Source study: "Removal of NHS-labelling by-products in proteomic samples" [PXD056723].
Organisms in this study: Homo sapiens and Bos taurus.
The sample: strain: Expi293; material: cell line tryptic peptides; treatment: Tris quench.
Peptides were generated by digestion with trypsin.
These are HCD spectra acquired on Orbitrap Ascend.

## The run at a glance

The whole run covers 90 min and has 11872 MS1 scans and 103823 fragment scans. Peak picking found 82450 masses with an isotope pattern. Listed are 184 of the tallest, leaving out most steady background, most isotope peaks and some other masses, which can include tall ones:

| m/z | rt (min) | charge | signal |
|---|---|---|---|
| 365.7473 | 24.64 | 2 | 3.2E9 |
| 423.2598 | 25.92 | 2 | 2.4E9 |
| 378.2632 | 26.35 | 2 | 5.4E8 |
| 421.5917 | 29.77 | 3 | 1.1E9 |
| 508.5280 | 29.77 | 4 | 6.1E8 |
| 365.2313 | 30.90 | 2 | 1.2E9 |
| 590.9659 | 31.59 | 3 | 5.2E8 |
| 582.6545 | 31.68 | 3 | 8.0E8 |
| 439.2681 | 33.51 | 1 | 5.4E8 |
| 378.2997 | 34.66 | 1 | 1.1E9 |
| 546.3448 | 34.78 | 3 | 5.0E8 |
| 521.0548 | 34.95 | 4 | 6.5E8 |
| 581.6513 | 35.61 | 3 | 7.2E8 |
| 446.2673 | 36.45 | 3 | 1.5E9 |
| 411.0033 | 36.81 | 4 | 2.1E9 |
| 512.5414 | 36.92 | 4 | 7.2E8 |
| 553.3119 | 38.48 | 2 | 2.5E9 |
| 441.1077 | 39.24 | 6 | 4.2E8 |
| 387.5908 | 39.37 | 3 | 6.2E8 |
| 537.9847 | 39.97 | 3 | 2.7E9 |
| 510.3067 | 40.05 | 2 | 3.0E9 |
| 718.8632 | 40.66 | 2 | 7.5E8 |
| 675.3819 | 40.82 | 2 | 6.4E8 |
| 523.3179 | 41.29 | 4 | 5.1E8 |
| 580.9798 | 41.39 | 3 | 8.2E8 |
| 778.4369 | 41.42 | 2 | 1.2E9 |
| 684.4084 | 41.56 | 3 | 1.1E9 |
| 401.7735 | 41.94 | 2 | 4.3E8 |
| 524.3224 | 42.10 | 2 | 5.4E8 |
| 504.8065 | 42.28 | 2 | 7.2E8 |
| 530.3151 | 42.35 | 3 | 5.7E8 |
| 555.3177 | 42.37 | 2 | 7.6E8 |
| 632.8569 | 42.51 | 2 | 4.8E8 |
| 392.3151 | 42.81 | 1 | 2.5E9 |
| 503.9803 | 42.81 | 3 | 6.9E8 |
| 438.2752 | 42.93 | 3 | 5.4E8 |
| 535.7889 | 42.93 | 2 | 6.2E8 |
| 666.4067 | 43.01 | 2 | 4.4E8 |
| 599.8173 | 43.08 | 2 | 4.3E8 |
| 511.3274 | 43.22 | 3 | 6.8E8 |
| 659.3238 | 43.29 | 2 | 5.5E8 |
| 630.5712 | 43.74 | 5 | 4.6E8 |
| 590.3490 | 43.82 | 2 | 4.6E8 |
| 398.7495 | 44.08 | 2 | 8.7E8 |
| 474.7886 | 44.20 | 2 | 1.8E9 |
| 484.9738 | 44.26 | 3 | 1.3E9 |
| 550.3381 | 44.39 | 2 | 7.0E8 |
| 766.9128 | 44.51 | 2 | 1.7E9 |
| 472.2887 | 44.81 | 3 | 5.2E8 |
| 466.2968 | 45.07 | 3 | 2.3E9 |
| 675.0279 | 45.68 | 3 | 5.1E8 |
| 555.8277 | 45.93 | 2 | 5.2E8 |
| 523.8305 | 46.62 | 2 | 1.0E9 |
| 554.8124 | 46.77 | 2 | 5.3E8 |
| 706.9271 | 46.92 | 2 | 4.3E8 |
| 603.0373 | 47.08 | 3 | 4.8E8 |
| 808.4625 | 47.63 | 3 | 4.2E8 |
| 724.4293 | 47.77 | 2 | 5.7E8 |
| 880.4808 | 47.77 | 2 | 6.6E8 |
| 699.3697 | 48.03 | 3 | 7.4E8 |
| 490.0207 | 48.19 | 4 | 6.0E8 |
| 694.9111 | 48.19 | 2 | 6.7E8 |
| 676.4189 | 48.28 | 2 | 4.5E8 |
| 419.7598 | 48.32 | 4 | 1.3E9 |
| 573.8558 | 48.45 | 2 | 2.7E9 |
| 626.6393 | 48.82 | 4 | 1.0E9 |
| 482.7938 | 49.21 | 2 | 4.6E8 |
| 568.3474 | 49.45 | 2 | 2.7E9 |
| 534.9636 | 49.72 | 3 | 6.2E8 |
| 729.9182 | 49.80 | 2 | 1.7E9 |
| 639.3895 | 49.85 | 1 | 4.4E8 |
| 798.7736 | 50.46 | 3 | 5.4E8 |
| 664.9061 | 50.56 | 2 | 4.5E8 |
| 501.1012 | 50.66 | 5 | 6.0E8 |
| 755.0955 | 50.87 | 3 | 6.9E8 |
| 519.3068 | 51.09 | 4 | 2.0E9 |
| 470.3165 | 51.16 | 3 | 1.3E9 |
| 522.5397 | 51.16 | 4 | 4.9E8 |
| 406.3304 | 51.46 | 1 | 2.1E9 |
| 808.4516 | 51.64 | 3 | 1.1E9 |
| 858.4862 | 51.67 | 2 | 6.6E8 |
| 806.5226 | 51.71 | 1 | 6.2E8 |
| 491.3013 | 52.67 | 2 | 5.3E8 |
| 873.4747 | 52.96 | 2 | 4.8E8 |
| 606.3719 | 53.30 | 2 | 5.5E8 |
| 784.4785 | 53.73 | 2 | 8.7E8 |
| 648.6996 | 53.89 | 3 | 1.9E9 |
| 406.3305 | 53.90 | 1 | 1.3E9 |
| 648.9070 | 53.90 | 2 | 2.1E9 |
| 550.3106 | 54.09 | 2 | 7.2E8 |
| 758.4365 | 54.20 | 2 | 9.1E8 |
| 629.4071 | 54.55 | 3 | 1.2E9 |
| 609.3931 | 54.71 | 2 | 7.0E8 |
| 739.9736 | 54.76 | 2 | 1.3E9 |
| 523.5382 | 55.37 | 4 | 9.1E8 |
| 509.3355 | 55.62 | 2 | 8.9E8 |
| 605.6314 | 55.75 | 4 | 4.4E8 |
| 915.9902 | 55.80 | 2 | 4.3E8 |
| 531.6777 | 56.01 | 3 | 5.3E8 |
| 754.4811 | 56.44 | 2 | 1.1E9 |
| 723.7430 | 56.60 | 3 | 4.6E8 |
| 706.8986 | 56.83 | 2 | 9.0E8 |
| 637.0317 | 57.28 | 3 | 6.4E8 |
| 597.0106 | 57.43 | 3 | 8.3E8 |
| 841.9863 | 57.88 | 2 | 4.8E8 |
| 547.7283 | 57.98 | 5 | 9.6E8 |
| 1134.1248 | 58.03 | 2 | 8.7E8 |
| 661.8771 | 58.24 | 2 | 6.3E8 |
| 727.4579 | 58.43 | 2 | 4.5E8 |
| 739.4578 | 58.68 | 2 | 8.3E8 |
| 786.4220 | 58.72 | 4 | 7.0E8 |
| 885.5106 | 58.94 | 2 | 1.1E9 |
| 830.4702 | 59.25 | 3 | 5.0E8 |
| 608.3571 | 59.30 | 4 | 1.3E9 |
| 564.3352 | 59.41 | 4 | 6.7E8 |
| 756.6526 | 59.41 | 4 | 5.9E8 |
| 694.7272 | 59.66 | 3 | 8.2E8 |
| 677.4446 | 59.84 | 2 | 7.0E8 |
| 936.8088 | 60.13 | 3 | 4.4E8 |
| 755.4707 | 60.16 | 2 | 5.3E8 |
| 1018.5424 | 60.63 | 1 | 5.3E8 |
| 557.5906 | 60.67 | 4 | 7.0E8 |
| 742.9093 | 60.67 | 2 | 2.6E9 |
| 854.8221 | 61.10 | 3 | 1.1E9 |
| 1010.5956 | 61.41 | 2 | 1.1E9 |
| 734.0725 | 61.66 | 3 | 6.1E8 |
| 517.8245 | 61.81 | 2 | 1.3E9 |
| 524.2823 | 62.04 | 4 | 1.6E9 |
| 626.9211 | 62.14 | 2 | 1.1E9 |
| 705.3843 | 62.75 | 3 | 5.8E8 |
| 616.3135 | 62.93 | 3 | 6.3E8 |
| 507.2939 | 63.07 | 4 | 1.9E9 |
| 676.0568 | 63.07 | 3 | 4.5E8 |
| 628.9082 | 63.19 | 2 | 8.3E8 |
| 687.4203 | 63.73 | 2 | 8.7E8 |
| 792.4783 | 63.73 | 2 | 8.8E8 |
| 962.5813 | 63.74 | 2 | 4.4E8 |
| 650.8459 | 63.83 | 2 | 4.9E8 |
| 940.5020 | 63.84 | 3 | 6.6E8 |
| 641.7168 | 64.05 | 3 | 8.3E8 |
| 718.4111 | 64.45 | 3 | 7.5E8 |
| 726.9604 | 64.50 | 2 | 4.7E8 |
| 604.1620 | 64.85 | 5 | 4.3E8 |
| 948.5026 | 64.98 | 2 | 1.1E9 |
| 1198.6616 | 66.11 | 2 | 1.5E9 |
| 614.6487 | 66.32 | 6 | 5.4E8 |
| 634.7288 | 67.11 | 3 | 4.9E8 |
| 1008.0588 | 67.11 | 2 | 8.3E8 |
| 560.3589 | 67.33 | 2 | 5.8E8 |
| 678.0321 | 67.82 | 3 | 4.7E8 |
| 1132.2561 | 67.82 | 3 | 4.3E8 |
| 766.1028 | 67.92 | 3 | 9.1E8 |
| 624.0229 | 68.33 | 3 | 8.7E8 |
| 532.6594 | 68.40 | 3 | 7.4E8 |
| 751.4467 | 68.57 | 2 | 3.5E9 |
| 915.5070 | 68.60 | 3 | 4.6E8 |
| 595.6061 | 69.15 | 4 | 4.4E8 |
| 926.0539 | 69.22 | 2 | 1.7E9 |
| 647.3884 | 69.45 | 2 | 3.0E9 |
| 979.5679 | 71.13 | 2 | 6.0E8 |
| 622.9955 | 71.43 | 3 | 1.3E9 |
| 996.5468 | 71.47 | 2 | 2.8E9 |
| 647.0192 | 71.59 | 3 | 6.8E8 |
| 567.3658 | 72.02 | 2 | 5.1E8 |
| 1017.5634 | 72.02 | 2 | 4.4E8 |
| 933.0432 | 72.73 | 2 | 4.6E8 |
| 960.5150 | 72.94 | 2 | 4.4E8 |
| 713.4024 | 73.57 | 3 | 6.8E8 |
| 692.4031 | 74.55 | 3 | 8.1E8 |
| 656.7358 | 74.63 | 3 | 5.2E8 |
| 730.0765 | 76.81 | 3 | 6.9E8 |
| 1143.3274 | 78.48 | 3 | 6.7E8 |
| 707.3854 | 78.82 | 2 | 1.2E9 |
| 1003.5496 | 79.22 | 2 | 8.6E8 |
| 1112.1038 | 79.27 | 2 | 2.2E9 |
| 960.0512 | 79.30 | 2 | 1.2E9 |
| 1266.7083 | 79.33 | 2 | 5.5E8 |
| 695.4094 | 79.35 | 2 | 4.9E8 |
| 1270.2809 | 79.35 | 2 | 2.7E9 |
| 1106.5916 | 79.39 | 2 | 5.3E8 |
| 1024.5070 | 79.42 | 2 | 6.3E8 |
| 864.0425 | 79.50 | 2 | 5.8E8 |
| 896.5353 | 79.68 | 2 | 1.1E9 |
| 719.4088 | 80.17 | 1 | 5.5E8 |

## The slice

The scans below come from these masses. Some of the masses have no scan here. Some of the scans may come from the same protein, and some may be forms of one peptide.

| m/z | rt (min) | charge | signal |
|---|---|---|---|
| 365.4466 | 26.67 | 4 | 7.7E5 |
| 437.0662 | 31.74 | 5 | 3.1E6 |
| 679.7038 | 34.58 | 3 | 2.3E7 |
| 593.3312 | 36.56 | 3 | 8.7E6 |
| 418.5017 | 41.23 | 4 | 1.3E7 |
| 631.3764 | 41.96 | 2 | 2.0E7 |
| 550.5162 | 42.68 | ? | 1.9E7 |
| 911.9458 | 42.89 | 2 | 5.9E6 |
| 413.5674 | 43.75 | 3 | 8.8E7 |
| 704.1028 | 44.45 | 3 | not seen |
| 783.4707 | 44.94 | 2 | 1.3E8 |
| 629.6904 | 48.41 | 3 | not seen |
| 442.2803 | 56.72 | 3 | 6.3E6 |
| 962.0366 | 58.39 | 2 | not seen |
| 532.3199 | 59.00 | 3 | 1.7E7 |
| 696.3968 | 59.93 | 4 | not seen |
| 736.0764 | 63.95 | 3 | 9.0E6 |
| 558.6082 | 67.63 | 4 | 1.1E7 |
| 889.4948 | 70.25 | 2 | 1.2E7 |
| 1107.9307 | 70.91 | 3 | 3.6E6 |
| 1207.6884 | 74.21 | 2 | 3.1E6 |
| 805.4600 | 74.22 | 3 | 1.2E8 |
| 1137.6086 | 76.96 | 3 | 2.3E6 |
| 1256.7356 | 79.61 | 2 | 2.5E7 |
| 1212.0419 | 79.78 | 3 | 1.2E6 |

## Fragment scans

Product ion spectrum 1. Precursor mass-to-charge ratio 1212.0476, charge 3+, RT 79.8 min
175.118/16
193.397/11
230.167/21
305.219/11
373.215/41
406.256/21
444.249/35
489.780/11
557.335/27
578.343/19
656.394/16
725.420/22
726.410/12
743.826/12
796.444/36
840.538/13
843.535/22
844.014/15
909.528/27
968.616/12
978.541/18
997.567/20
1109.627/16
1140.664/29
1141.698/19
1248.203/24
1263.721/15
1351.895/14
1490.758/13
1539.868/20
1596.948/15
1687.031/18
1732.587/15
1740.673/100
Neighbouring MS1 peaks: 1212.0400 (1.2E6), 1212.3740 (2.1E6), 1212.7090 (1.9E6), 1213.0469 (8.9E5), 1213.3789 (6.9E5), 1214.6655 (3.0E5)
Fragment assignments:
y1: 175.118
y3: 373.215
y4: 444.249
y5: 557.335
y6: 656.394
y8: 840.538
y11: 1140.664
y13^2+: 843.535
b1: 406.256
b3: 578.343
b4: 725.420
b5: 796.444
b6: 909.528
b8: 1109.627
b7-H2O: 978.541
Rank 1: (tmtpro)-TATFAISILQQIELDLK(tmtpro)ATQALVLAPTR, probability 90%

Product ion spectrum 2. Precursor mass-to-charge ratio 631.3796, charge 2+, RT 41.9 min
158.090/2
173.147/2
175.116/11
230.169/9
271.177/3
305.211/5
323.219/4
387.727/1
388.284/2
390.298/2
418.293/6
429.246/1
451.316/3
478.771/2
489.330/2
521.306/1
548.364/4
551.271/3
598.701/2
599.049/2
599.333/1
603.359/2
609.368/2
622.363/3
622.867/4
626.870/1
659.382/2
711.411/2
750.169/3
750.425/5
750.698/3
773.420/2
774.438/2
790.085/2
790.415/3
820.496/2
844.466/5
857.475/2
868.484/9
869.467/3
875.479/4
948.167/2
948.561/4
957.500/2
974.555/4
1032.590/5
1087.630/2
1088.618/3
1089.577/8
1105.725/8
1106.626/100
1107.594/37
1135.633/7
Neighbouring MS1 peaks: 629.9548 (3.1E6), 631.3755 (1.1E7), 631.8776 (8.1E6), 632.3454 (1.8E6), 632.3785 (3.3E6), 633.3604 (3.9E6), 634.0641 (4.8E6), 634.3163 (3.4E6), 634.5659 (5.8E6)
Fragment assignments:
y1: 175.116
y6: 659.382
y7: 773.420
y8: 844.466
b1: 418.293
b2: 489.330
b5: 774.438
b6: 875.479
b7: 974.555
b8: 1087.630
y1-NH3: 158.090
y2-NH3: 271.177
b6-H2O: 857.475
a1: 390.298
prec-H2O^2+: 622.363
prec-NH3^2+: 622.867
intact tag: 305.211
Rank 1: (tmtpro)-LANNGTVLR, probability 99%

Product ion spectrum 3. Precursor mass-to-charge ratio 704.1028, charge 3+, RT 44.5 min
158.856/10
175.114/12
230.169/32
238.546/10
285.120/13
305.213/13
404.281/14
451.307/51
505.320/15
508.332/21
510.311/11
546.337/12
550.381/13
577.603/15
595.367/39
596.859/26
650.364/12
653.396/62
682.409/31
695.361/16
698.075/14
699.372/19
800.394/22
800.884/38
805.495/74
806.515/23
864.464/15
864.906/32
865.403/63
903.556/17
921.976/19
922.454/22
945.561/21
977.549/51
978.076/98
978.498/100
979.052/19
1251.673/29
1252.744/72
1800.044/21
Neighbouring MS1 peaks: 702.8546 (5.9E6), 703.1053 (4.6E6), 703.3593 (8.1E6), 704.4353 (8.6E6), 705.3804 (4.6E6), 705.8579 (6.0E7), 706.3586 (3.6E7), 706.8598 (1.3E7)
Fragment assignments:
y1: 451.307
y2: 550.381
y5: 805.495
y7^2+: 510.311
b4^2+: 546.337
b5^2+: 596.859
b6^2+: 653.396
intact tag: 305.213
Rank 1: (tmtpro)-EK(tmtpro)PQTLPSAVK(tmtpro), probability 60%

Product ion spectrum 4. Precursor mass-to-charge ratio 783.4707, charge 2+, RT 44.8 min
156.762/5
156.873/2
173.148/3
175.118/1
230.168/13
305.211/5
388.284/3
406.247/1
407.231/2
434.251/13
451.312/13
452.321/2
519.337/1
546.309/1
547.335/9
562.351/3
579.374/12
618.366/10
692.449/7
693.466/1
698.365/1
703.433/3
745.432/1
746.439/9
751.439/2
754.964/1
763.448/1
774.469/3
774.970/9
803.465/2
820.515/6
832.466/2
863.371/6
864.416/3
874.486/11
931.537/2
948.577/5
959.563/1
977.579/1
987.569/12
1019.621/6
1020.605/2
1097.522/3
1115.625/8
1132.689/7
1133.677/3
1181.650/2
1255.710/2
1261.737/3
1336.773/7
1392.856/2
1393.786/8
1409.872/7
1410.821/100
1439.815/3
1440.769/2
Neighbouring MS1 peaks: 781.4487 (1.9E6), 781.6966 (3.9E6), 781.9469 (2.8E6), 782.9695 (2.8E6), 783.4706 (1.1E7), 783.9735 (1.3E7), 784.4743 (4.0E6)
Fragment assignments:
y1: 451.312
y2: 579.374
y3: 692.449
y4: 820.515
y5: 948.577
y6: 1019.621
y7: 1132.689
b1: 434.251
b2: 547.335
b3: 618.366
b4: 746.439
b5: 874.486
b6: 987.569
b7: 1115.625
y2-NH3: 562.351
y5-NH3: 931.537
a2: 519.337
prec-H2O^2+: 774.469
prec-NH3^2+: 774.970
intact tag: 305.211
Rank 1: (tmtpro)-ELAQQIQK(tmtpro), probability 99%

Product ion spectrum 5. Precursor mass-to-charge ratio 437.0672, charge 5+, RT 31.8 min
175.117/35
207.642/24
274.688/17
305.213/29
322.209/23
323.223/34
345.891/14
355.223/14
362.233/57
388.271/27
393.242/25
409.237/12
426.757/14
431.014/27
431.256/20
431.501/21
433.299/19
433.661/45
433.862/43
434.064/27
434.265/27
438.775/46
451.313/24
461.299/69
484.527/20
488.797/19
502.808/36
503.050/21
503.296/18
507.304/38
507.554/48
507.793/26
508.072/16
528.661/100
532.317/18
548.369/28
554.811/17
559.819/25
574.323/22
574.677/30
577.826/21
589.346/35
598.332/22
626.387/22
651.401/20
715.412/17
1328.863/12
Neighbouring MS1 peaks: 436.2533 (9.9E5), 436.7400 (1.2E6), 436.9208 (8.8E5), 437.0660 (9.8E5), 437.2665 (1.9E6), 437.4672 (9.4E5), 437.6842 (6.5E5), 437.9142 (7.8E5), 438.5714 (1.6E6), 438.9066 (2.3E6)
Fragment assignments:
y1: 451.313
y2: 548.369
y2^2+: 274.688
y5^2+: 438.775
y6^2+: 502.808
y7^2+: 559.819
y11^3+: 528.661
b1: 362.233
b2: 461.299
b6^3+: 322.209
b7^3+: 355.223
b8^2+: 589.346
b8^3+: 393.242
a2: 433.299
prec-NH3^5+: 433.661
intact tag: 305.213
prec-NH3^5+ 13C: 433.862
prec-NH3^5+ 13C2: 434.064
prec-NH3^5+ 13C3: 434.265
Rank 1: (tmtpro)-GVHLRPVNQTARPK(tmtpro), probability 99%

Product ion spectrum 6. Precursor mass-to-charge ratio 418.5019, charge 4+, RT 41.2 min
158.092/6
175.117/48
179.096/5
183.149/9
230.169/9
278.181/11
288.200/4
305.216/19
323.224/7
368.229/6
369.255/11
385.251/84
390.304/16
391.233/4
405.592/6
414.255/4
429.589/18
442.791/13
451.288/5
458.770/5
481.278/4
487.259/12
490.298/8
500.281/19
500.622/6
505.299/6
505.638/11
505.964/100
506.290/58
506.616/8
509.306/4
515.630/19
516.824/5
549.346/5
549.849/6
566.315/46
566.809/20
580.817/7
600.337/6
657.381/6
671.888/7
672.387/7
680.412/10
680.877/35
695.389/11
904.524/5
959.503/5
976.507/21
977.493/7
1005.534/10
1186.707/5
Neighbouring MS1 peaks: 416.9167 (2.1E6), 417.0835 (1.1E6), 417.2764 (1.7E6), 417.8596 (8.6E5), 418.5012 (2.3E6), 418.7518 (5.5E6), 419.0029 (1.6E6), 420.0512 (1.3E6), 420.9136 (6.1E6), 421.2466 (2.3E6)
Fragment assignments:
y1: 175.117
y2: 288.200
y3: 385.251
y4: 500.281
b1^2+: 369.255
b2^2+: 442.791
b5^3+: 429.589
y1-NH3: 158.092
Rank 1: (tmtpro)-K(tmtpro)FMRDPIR, probability 99%

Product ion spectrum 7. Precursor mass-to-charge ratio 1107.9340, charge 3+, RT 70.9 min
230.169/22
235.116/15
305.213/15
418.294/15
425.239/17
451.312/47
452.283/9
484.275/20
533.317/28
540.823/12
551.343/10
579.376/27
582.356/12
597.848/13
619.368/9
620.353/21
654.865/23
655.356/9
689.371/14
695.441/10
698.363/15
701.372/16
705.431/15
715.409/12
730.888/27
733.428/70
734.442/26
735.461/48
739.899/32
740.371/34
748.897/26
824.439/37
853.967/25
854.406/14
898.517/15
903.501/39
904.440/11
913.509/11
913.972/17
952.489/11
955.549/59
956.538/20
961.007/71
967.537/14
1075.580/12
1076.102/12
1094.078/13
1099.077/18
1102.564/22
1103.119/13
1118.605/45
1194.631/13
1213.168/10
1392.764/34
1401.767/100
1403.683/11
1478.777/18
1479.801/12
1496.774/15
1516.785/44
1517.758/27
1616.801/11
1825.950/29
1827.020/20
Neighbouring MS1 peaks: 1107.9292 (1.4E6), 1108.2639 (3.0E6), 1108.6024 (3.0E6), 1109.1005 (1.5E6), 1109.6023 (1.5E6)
Fragment assignments:
y1: 451.312
y2: 579.376
y4: 735.461
y5: 898.517
y6: 955.549
y7: 1118.605
y10: 1401.767
y10^2+: 701.372
y11: 1516.785
y14: 1825.950
y14^2+: 913.509
b1: 418.294
b2: 533.317
b3: 620.353
b4: 733.428
b6: 967.537
b6^2+: 484.275
b7^2+: 540.823
b8^2+: 597.848
b9^2+: 654.865
b10^2+: 698.363
b11: 1496.774
b11^2+: 748.897
b13^2+: 853.967
b14^2+: 903.501
b15^2+: 961.007
b10-H2O^2+: 689.371
b11-H2O: 1478.777
b11-NH3: 1479.801
b11-H2O^2+: 739.899
b11-NH3^2+: 740.371
b15-NH3^2+: 952.489
b18-NH3^2+: 1094.078
int. PH: 235.116
int. PLVD: 425.239
intact tag: 305.213
Rank 1: (tmtpro)-IDSIPHLNNSTPLVDPSVYGYGVQK(tmtpro), probability 99%

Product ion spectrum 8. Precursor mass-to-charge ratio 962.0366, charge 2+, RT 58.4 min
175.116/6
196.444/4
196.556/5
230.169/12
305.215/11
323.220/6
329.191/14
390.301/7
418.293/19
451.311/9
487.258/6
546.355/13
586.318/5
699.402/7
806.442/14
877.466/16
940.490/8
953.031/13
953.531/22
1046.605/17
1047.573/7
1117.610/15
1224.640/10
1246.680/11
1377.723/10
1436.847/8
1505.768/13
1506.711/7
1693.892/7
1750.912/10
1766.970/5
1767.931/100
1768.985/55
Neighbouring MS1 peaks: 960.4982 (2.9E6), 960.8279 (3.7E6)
Fragment assignments:
y1: 175.116
y3: 329.191
y5: 487.258
y6: 586.318
y7: 699.402
y10: 1046.605
y12: 1246.680
y13: 1377.723
y14: 1505.768
b1: 418.293
b2: 546.355
b4: 806.442
b5: 877.466
b8: 1224.640
b10: 1436.847
a1: 390.301
prec-H2O^2+: 953.031
prec-NH3^2+: 953.531
intact tag: 305.215
Rank 1: (tmtpro)-LQMEAPHIIVGTPGR, probability 99%

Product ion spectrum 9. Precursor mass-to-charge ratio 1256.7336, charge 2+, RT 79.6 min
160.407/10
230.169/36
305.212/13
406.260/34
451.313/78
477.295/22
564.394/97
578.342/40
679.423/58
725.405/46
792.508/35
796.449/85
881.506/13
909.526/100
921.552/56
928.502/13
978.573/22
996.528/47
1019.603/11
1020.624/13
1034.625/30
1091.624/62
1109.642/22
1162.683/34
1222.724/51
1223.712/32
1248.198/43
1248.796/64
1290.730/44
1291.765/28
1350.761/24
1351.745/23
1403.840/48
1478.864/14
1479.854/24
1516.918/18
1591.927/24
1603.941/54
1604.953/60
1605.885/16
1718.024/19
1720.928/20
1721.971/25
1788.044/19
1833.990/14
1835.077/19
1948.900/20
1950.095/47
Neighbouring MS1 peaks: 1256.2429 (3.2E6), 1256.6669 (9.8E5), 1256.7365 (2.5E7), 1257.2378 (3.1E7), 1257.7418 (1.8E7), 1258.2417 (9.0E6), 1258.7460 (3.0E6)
Relative to scan 1, this peptide measures about 1121.67 Da lighter. The peaks in common include that scan's b1, b3, b4, b5, b6 and b8.
Fragment assignments:
y1: 451.313
y2: 564.394
y3: 679.423
y4: 792.508
y5: 921.552
y6: 1034.625
y7: 1162.683
y8: 1290.730
y9: 1403.840
y10: 1516.918
y11: 1603.941
y13: 1788.044
b1: 406.260
b2: 477.295
b3: 578.342
b4: 725.405
b5: 796.449
b6: 909.526
b8: 1109.642
b9: 1222.724
b10: 1350.761
b11: 1478.864
b12: 1591.927
b8-H2O: 1091.624
prec-NH3^2+: 1248.198
intact tag: 305.212
y11 13C: 1604.953
Rank 1: (tmtpro)-TATFAISILQQIELDLK(tmtpro), probability 99%

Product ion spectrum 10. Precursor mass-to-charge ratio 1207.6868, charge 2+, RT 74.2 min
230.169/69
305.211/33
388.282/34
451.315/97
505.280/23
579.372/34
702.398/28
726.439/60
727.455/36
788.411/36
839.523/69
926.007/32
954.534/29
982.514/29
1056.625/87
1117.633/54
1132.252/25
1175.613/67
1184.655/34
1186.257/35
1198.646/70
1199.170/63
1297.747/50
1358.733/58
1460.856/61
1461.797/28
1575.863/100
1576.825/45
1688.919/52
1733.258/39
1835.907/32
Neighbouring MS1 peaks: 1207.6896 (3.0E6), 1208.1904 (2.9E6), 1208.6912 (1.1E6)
Fragment assignments:
y1: 451.315
y2: 579.372
y3: 726.439
y4: 839.523
b4: 1056.625
b8: 1575.863
b9: 1688.919
prec-NH3^2+: 1199.170
intact tag: 305.211
Rank 1: (tmtpro)-GFK(tmtpro)DQIYDIFQK(tmtpro), probability 99%

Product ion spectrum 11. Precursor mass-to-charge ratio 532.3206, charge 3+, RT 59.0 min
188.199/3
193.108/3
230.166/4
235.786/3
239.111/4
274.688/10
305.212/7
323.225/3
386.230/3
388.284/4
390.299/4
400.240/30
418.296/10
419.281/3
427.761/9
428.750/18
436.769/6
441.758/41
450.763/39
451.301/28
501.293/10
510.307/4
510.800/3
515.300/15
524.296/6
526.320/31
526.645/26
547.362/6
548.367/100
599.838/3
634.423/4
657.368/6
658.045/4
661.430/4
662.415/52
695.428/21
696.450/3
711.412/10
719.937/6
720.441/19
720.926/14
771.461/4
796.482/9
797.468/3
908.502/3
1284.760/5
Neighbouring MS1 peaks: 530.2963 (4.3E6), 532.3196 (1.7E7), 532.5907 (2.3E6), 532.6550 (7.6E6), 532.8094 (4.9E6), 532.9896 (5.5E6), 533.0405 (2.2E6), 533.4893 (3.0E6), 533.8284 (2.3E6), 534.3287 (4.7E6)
Fragment assignments:
y2: 548.367
y2^2+: 274.688
y3: 695.428
y4: 796.482
b1: 418.296
b3: 662.415
b4^2+: 400.240
b5^2+: 450.763
b6^2+: 524.296
b5-H2O^2+: 441.758
a1: 390.299
a3: 634.423
prec-H2O^3+: 526.320
prec-NH3^3+: 526.645
int. HT: 239.111
intact tag: 305.212
Rank 1: (tmtpro)-ILMHTFPK(tmtpro), probability 99%

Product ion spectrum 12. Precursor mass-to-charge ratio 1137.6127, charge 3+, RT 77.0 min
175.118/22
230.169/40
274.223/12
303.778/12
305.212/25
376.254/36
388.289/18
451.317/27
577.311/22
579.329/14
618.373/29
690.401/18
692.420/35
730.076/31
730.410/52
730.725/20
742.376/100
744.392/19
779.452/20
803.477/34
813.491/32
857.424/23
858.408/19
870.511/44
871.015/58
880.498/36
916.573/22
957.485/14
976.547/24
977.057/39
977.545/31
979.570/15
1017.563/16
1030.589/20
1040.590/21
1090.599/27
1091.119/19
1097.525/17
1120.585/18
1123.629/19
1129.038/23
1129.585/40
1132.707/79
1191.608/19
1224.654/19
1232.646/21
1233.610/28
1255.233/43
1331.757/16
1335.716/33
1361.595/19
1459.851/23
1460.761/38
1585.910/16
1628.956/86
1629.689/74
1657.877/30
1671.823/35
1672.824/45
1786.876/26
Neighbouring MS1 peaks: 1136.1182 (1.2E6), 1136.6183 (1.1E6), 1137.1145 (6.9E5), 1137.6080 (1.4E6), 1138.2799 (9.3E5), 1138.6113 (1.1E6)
Fragment assignments:
y1: 175.118
y5: 579.329
y6: 742.376
y7: 857.424
y10: 1232.646
y14: 1671.823
b1: 376.254
b4: 690.401
b5: 803.477
b6: 916.573
b9^2+: 813.491
b10^2+: 870.511
b12^2+: 976.547
b13^2+: 1040.590
intact tag: 305.212
b10^2+ 13C: 871.015
b12^2+ 13C: 977.057
y14 13C: 1672.824
Rank 1: (tmtpro)-ASNLLLNYK(tmtpro)NPDQVYLVDYGLAYR, probability 99%

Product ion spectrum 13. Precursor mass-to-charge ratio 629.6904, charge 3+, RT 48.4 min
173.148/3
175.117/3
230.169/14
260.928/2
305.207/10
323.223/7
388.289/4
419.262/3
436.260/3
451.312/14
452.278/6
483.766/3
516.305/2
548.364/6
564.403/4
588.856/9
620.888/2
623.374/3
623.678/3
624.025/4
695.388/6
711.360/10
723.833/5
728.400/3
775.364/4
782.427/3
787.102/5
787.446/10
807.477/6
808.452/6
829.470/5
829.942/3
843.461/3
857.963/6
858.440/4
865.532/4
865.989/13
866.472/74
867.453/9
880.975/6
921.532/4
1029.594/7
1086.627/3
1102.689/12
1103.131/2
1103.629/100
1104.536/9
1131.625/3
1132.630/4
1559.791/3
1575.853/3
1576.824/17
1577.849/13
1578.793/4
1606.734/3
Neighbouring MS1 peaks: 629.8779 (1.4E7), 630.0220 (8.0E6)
Fragment assignments:
y1: 451.312
y2: 564.403
y5: 921.532
y7^2+: 588.856
b1: 419.262
b3: 711.360
b5^2+: 483.766
prec-H2O^3+: 623.678
prec-NH3^3+: 624.025
Rank 1: (tmtpro)-NYEVRPEMLK(tmtpro), probability 90%

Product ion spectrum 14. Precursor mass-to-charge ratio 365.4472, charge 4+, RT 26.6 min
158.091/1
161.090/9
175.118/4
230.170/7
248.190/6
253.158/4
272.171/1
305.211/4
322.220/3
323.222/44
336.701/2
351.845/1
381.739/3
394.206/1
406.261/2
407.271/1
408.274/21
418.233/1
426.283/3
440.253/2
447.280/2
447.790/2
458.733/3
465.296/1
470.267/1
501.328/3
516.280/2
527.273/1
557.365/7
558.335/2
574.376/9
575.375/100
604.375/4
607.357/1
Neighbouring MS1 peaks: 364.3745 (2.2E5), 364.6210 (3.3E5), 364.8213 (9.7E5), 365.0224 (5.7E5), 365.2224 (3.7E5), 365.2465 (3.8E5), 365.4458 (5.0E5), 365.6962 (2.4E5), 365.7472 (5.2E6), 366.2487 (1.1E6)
Fragment assignments:
y1: 175.118
y2: 272.171
y5^2+: 336.701
y7^2+: 458.733
y8^2+: 527.273
y8^3+: 351.845
b1: 406.261
b4^2+: 394.206
y1-NH3: 158.091
intact tag: 305.211
Rank 1: (tmtpro)-THEDRPFPR, probability 90%

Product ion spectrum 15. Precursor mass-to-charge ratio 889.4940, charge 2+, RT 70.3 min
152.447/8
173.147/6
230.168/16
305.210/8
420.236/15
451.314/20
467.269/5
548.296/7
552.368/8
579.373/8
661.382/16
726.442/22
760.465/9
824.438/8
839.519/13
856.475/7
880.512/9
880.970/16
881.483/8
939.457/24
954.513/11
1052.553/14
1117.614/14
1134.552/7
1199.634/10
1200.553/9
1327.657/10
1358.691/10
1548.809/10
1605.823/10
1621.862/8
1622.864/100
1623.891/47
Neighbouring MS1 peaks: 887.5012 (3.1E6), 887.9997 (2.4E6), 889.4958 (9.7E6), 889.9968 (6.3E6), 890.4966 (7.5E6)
Against scan 10, the neutral mass is about 636.39 Da lighter. The peaks in common include scan 10's y1, y2, y3 and y4. Shifted by that mass: that scan's b4 to 420.236 (b1 here), b8 to 939.457 (b5 here), b9 to 1052.553 (b6 here).
Fragment assignments:
y1: 451.314
y2: 579.373
y3: 726.442
y4: 839.519
y6: 1117.614
b1: 420.236
b2: 548.296
b3: 661.382
b4: 824.438
b5: 939.457
b6: 1052.553
b7: 1199.634
b8: 1327.657
prec-H2O^2+: 880.512
prec-NH3^2+: 880.970
intact tag: 305.210
Rank 1: (tmtpro)-DQIYDIFQK(tmtpro), probability 99%

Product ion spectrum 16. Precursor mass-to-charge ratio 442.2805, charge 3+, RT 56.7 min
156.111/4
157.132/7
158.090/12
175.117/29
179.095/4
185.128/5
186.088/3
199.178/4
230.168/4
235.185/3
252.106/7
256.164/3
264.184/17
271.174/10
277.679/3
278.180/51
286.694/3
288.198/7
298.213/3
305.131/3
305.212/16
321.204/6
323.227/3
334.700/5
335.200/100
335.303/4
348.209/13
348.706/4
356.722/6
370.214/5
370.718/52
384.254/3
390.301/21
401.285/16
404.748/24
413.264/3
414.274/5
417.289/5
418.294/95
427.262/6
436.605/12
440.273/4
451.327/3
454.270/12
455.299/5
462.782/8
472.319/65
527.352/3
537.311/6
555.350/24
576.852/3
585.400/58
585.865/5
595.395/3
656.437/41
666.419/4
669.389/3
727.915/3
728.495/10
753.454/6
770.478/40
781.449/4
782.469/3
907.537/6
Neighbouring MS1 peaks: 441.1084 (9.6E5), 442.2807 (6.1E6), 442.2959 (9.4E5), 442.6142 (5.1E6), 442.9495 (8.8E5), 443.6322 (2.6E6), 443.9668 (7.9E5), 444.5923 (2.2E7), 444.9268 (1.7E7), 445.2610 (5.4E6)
Fragment assignments:
y1: 175.117
y2: 288.198
y3: 401.285
y4: 472.319
y5: 585.400
y6: 656.437
y7: 770.478
y8: 907.537
y8^2+: 454.270
b1: 418.294
b2: 555.350
b2^2+: 278.180
b3: 669.389
b3^2+: 335.200
b4^2+: 370.718
b5^2+: 427.262
b6^2+: 462.782
y1-NH3: 158.090
y2-NH3: 271.174
y3-NH3: 384.254
y4-NH3: 455.299
y7-NH3: 753.454
a1: 390.301
a2: 527.352
prec-NH3^3+: 436.605
int. AL-CO: 157.132
int. AL: 185.128
int. HN: 252.106
int. ALA: 256.164
intact tag: 305.212
Rank 1: (tmtpro)-LHNALALIR, probability 99%

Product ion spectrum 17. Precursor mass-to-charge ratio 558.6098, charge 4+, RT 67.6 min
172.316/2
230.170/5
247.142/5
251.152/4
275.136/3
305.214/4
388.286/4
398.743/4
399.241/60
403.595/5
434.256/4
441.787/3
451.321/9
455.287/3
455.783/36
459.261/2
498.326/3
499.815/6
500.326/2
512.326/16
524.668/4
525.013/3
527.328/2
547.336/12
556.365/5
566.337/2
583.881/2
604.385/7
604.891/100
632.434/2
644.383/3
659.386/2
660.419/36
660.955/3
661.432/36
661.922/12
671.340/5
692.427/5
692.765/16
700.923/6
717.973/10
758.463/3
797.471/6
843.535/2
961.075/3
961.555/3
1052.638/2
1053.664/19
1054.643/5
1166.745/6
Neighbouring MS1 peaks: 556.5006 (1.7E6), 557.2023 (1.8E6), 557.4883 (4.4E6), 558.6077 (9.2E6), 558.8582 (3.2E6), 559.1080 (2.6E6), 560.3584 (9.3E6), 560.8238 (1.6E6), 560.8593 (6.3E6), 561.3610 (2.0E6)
Fragment assignments:
y2: 566.337
y4^2+: 556.365
y5^2+: 604.891
y5^3+: 403.595
y6^2+: 661.432
y7^2+: 717.973
y8^3+: 524.668
b1: 434.256
b2: 547.336
b3: 660.419
b4: 797.471
b4^2+: 399.241
b5^2+: 455.783
b6^2+: 512.326
int. PIK(tmtpro)D: 758.463
Rank 1: (tmtpro)-ELIHLLPIK(tmtpro)DK(tmtpro), probability 99%

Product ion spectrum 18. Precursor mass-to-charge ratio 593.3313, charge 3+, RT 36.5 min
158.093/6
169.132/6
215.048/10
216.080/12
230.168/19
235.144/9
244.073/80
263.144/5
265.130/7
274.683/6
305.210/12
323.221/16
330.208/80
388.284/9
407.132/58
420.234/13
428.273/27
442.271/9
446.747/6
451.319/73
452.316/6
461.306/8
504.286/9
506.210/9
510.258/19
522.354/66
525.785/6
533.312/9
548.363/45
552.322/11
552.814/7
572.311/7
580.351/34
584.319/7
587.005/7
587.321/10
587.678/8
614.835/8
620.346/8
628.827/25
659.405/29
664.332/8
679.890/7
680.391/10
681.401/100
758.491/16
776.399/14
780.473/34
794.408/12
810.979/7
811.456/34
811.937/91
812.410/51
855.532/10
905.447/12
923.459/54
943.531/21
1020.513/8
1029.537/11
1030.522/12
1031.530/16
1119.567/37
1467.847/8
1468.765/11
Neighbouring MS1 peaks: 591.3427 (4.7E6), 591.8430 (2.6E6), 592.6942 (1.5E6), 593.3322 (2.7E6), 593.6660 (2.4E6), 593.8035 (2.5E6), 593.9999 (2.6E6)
Fragment assignments:
y1: 451.319
y2: 522.354
y3: 659.405
y3^2+: 330.208
y4: 758.491
y5: 855.532
y5^2+: 428.273
y10^2+: 679.890
b1: 420.234
b2: 533.312
b3: 620.346
b5: 794.408
b6: 923.459
b7: 1020.513
b8: 1119.567
b9^2+: 628.827
b10^2+: 664.332
y9-NH3^2+: 614.835
b5-H2O: 776.399
b6-H2O: 905.447
prec-H2O^3+: 587.321
intact tag: 305.210
y10^2+ 13C: 680.391
Rank 1: (tmtpro)-DLSSSEPVHAK(tmtpro), probability 99%

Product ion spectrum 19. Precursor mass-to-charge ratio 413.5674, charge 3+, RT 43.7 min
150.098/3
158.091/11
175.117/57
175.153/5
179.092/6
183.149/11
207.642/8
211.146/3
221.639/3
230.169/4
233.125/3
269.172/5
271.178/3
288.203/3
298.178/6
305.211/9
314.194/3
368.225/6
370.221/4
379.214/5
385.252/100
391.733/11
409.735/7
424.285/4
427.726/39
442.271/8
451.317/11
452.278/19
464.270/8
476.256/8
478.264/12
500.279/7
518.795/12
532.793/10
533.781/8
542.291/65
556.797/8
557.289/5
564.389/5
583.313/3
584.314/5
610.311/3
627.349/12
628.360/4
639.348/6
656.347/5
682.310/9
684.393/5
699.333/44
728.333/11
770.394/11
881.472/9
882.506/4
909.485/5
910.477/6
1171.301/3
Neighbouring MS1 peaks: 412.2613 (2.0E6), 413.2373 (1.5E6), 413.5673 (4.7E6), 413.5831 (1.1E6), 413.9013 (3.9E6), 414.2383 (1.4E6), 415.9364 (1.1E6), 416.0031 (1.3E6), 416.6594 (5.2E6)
Relative to scan 6, the neutral mass is about 432.30 Da lighter. The peaks in common include scan 6's y1, y2, y3 and y4.
Fragment assignments:
y1: 175.117
y2: 288.203
y3: 385.252
y4: 500.279
b1: 452.278
b2: 583.313
b4^2+: 427.726
b5^2+: 476.256
b6^2+: 532.793
y1-NH3: 158.091
y2-NH3: 271.178
y3-NH3: 368.225
y5-NH3: 639.348
y6-NH3: 770.394
a1: 424.285
intact tag: 305.211
Rank 1: (tmtpro)-FMRDPIR, probability 99%

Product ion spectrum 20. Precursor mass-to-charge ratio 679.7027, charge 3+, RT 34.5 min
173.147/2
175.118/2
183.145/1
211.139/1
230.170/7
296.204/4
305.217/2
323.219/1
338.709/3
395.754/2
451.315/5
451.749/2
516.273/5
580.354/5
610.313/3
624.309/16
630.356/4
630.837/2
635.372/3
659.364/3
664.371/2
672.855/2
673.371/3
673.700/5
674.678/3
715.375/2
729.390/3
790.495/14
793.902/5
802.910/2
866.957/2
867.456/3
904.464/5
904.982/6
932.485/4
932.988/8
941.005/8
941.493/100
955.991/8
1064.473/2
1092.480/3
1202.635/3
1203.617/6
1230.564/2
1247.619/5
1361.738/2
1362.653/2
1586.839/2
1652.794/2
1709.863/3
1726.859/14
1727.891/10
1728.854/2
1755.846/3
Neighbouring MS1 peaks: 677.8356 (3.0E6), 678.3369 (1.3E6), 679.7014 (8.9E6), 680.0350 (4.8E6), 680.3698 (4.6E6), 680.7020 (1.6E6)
Fragment assignments:
y1: 451.315
y2: 580.354
y4: 790.495
y4^2+: 395.754
y9: 1361.738
b3^2+: 338.709
b5^2+: 451.749
b6^2+: 516.273
b8: 1247.619
b8^2+: 624.309
b10^2+: 729.390
b11^2+: 793.902
y9-NH3^2+: 672.855
prec-H2O^3+: 673.700
Rank 1: (tmtpro)-SQRPEESEPLEK(tmtpro), probability 99%

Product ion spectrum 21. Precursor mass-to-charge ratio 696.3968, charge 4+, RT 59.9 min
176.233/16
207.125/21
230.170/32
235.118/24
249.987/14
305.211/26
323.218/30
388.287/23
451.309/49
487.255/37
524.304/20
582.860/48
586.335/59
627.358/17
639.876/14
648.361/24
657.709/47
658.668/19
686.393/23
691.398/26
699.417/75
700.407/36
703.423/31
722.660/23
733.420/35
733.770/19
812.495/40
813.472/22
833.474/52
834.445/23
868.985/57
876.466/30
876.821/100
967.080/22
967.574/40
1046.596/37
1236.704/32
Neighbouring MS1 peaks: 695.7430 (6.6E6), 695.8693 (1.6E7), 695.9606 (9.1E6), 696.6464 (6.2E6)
Relative to scan 8, the neutral mass is about 859.50 Da heavier. The peaks in common include that scan's y5, y7 and y10.
Fragment assignments:
y5: 487.255
y6: 586.335
y7: 699.417
y8: 812.495
y10: 1046.596
b5^2+: 582.860
b7^2+: 703.423
b9^2+: 833.474
b10^2+: 868.985
b12^3+: 657.709
intact tag: 305.211
Rank 1: (tmtpro)-AEVQK(tmtpro)LQMEAPHIIVGTPGR, probability 90%

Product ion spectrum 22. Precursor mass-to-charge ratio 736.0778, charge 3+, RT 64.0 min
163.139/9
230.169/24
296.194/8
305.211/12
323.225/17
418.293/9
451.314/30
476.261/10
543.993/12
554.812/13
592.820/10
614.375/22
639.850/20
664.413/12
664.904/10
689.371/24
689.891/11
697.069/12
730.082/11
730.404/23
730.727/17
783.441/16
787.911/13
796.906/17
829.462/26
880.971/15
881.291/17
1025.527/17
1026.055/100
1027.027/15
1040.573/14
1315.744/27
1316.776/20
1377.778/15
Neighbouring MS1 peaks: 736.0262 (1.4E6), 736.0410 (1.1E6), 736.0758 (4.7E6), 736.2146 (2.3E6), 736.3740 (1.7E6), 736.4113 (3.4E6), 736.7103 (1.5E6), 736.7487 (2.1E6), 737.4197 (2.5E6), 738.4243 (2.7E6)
Fragment assignments:
y1: 451.314
y2: 614.375
y4: 829.462
b1: 418.293
b8^2+: 639.850
b11-H2O^2+: 787.911
prec-NH3^3+: 730.404
intact tag: 305.211
Rank 1: (tmtpro)-LREFEEGLVSQYK(tmtpro), probability 99%

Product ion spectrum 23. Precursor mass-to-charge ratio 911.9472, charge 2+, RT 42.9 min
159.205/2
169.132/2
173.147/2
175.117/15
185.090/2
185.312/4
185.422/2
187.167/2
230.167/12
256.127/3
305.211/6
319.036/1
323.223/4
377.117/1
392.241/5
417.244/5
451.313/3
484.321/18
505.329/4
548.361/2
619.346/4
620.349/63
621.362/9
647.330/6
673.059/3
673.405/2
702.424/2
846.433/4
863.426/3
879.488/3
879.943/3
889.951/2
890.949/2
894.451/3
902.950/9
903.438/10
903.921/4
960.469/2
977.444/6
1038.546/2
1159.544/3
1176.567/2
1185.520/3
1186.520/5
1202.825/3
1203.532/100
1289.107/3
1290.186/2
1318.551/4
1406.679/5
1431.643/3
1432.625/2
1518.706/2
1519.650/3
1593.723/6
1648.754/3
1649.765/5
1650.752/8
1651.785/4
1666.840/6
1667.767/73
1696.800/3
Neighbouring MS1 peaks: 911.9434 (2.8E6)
Fragment assignments:
y1: 175.117
y3: 417.244
y5: 647.330
y7: 863.426
y8: 977.444
y10: 1203.532
y11: 1318.551
y12: 1431.643
b1: 392.241
b2: 505.329
b3: 620.349
b5: 846.433
b6: 960.469
b8: 1176.567
b10: 1406.679
b12: 1648.754
y10-H2O: 1185.520
y10-NH3: 1186.520
b8-NH3: 1159.544
prec-H2O^2+: 902.950
prec-NH3^2+: 903.438
intact tag: 305.211
b12 13C: 1649.765
Rank 1: (tmtpro)-SLDPENSETELER, probability 99%

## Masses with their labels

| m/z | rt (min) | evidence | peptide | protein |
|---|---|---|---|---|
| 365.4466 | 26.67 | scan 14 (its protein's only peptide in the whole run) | (tmtpro)-THEDRPFPR | KIF1B (rests on one peptide) |
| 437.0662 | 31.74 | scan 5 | (tmtpro)-GVHLRPVNQTARPK(tmtpro) | SHTN1 |
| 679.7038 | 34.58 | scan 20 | (tmtpro)-SQRPEESEPLEK(tmtpro) | NT5DC1 |
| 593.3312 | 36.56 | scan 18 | (tmtpro)-DLSSSEPVHAK(tmtpro) | NOC3L |
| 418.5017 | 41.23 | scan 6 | (tmtpro)-K(tmtpro)FMRDPIR | EIF4A1 (or a close relative) |
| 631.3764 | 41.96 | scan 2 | (tmtpro)-LANNGTVLR | NT5DC1 |
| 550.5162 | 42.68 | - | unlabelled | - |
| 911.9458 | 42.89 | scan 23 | (tmtpro)-SLDPENSETELER | SHTN1 |
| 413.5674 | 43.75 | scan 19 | (tmtpro)-FMRDPIR | EIF4A1 (or a close relative) |
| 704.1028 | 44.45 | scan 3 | (tmtpro)-EK(tmtpro)PQTLPSAVK(tmtpro) (uncertain) | PPP1R8, if the peptide is right |
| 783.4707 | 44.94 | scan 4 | (tmtpro)-ELAQQIQK(tmtpro) | EIF4A1 (or a close relative) |
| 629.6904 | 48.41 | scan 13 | (tmtpro)-NYEVRPEMLK(tmtpro) | NOC3L |
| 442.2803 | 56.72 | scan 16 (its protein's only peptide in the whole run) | (tmtpro)-LHNALALIR | EHHADH (rests on one peptide) |
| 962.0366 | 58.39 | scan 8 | (tmtpro)-LQMEAPHIIVGTPGR | EIF4A1 |
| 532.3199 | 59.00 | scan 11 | (tmtpro)-ILMHTFPK(tmtpro) | NOC3L |
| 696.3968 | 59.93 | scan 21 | (tmtpro)-AEVQK(tmtpro)LQMEAPHIIVGTPGR | EIF4A1 |
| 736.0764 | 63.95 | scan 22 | (tmtpro)-LREFEEGLVSQYK(tmtpro) | NOC3L |
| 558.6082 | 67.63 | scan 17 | (tmtpro)-ELIHLLPIK(tmtpro)DK(tmtpro) | NOC3L |
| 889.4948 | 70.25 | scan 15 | (tmtpro)-DQIYDIFQK(tmtpro) | EIF4A1 |
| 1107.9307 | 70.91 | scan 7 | (tmtpro)-IDSIPHLNNSTPLVDPSVYGYGVQK(tmtpro) | FUBP3 |
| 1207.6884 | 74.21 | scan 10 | (tmtpro)-GFK(tmtpro)DQIYDIFQK(tmtpro) | EIF4A1 |
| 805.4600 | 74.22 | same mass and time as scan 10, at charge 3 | (tmtpro)-GFK(tmtpro)DQIYDIFQK(tmtpro) | EIF4A1 |
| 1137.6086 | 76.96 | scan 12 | (tmtpro)-ASNLLLNYK(tmtpro)NPDQVYLVDYGLAYR | VRK1 |
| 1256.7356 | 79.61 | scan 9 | (tmtpro)-TATFAISILQQIELDLK(tmtpro) | EIF4A1 |
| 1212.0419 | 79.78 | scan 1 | (tmtpro)-TATFAISILQQIELDLK(tmtpro)ATQALVLAPTR | EIF4A1 |

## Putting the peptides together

- Scans 1, 4, 6, 8, 9, 10, 15, 19 and 21: 9 peptides of Eukaryotic initiation factor 4A-I (EIF4A1, P60842). These scans cover residues 83-118, 142-161, 191-202 and 226-233 of its 406 residues. 3 of the peptides could also come from a close relative.
- Scans 2 and 20: 2 peptides of 5'-nucleotidase domain-containing protein 1 (NT5DC1, Q5TFE4). These scans cover residues 78-86 and 345-356 of its 455 residues.
- Scans 5 and 23: 2 peptides of Shootin-1 (SHTN1, A0MZ66). These scans cover residues 420-433 and 467-479 of its 631 residues.
- Scans 11, 13, 17, 18 and 22: 5 peptides of Nucleolar complex protein 3 homolog (NOC3L, Q8WTT2). These scans cover residues 113-123, 148-158, 294-306, 413-422 and 651-658 of its 800 residues.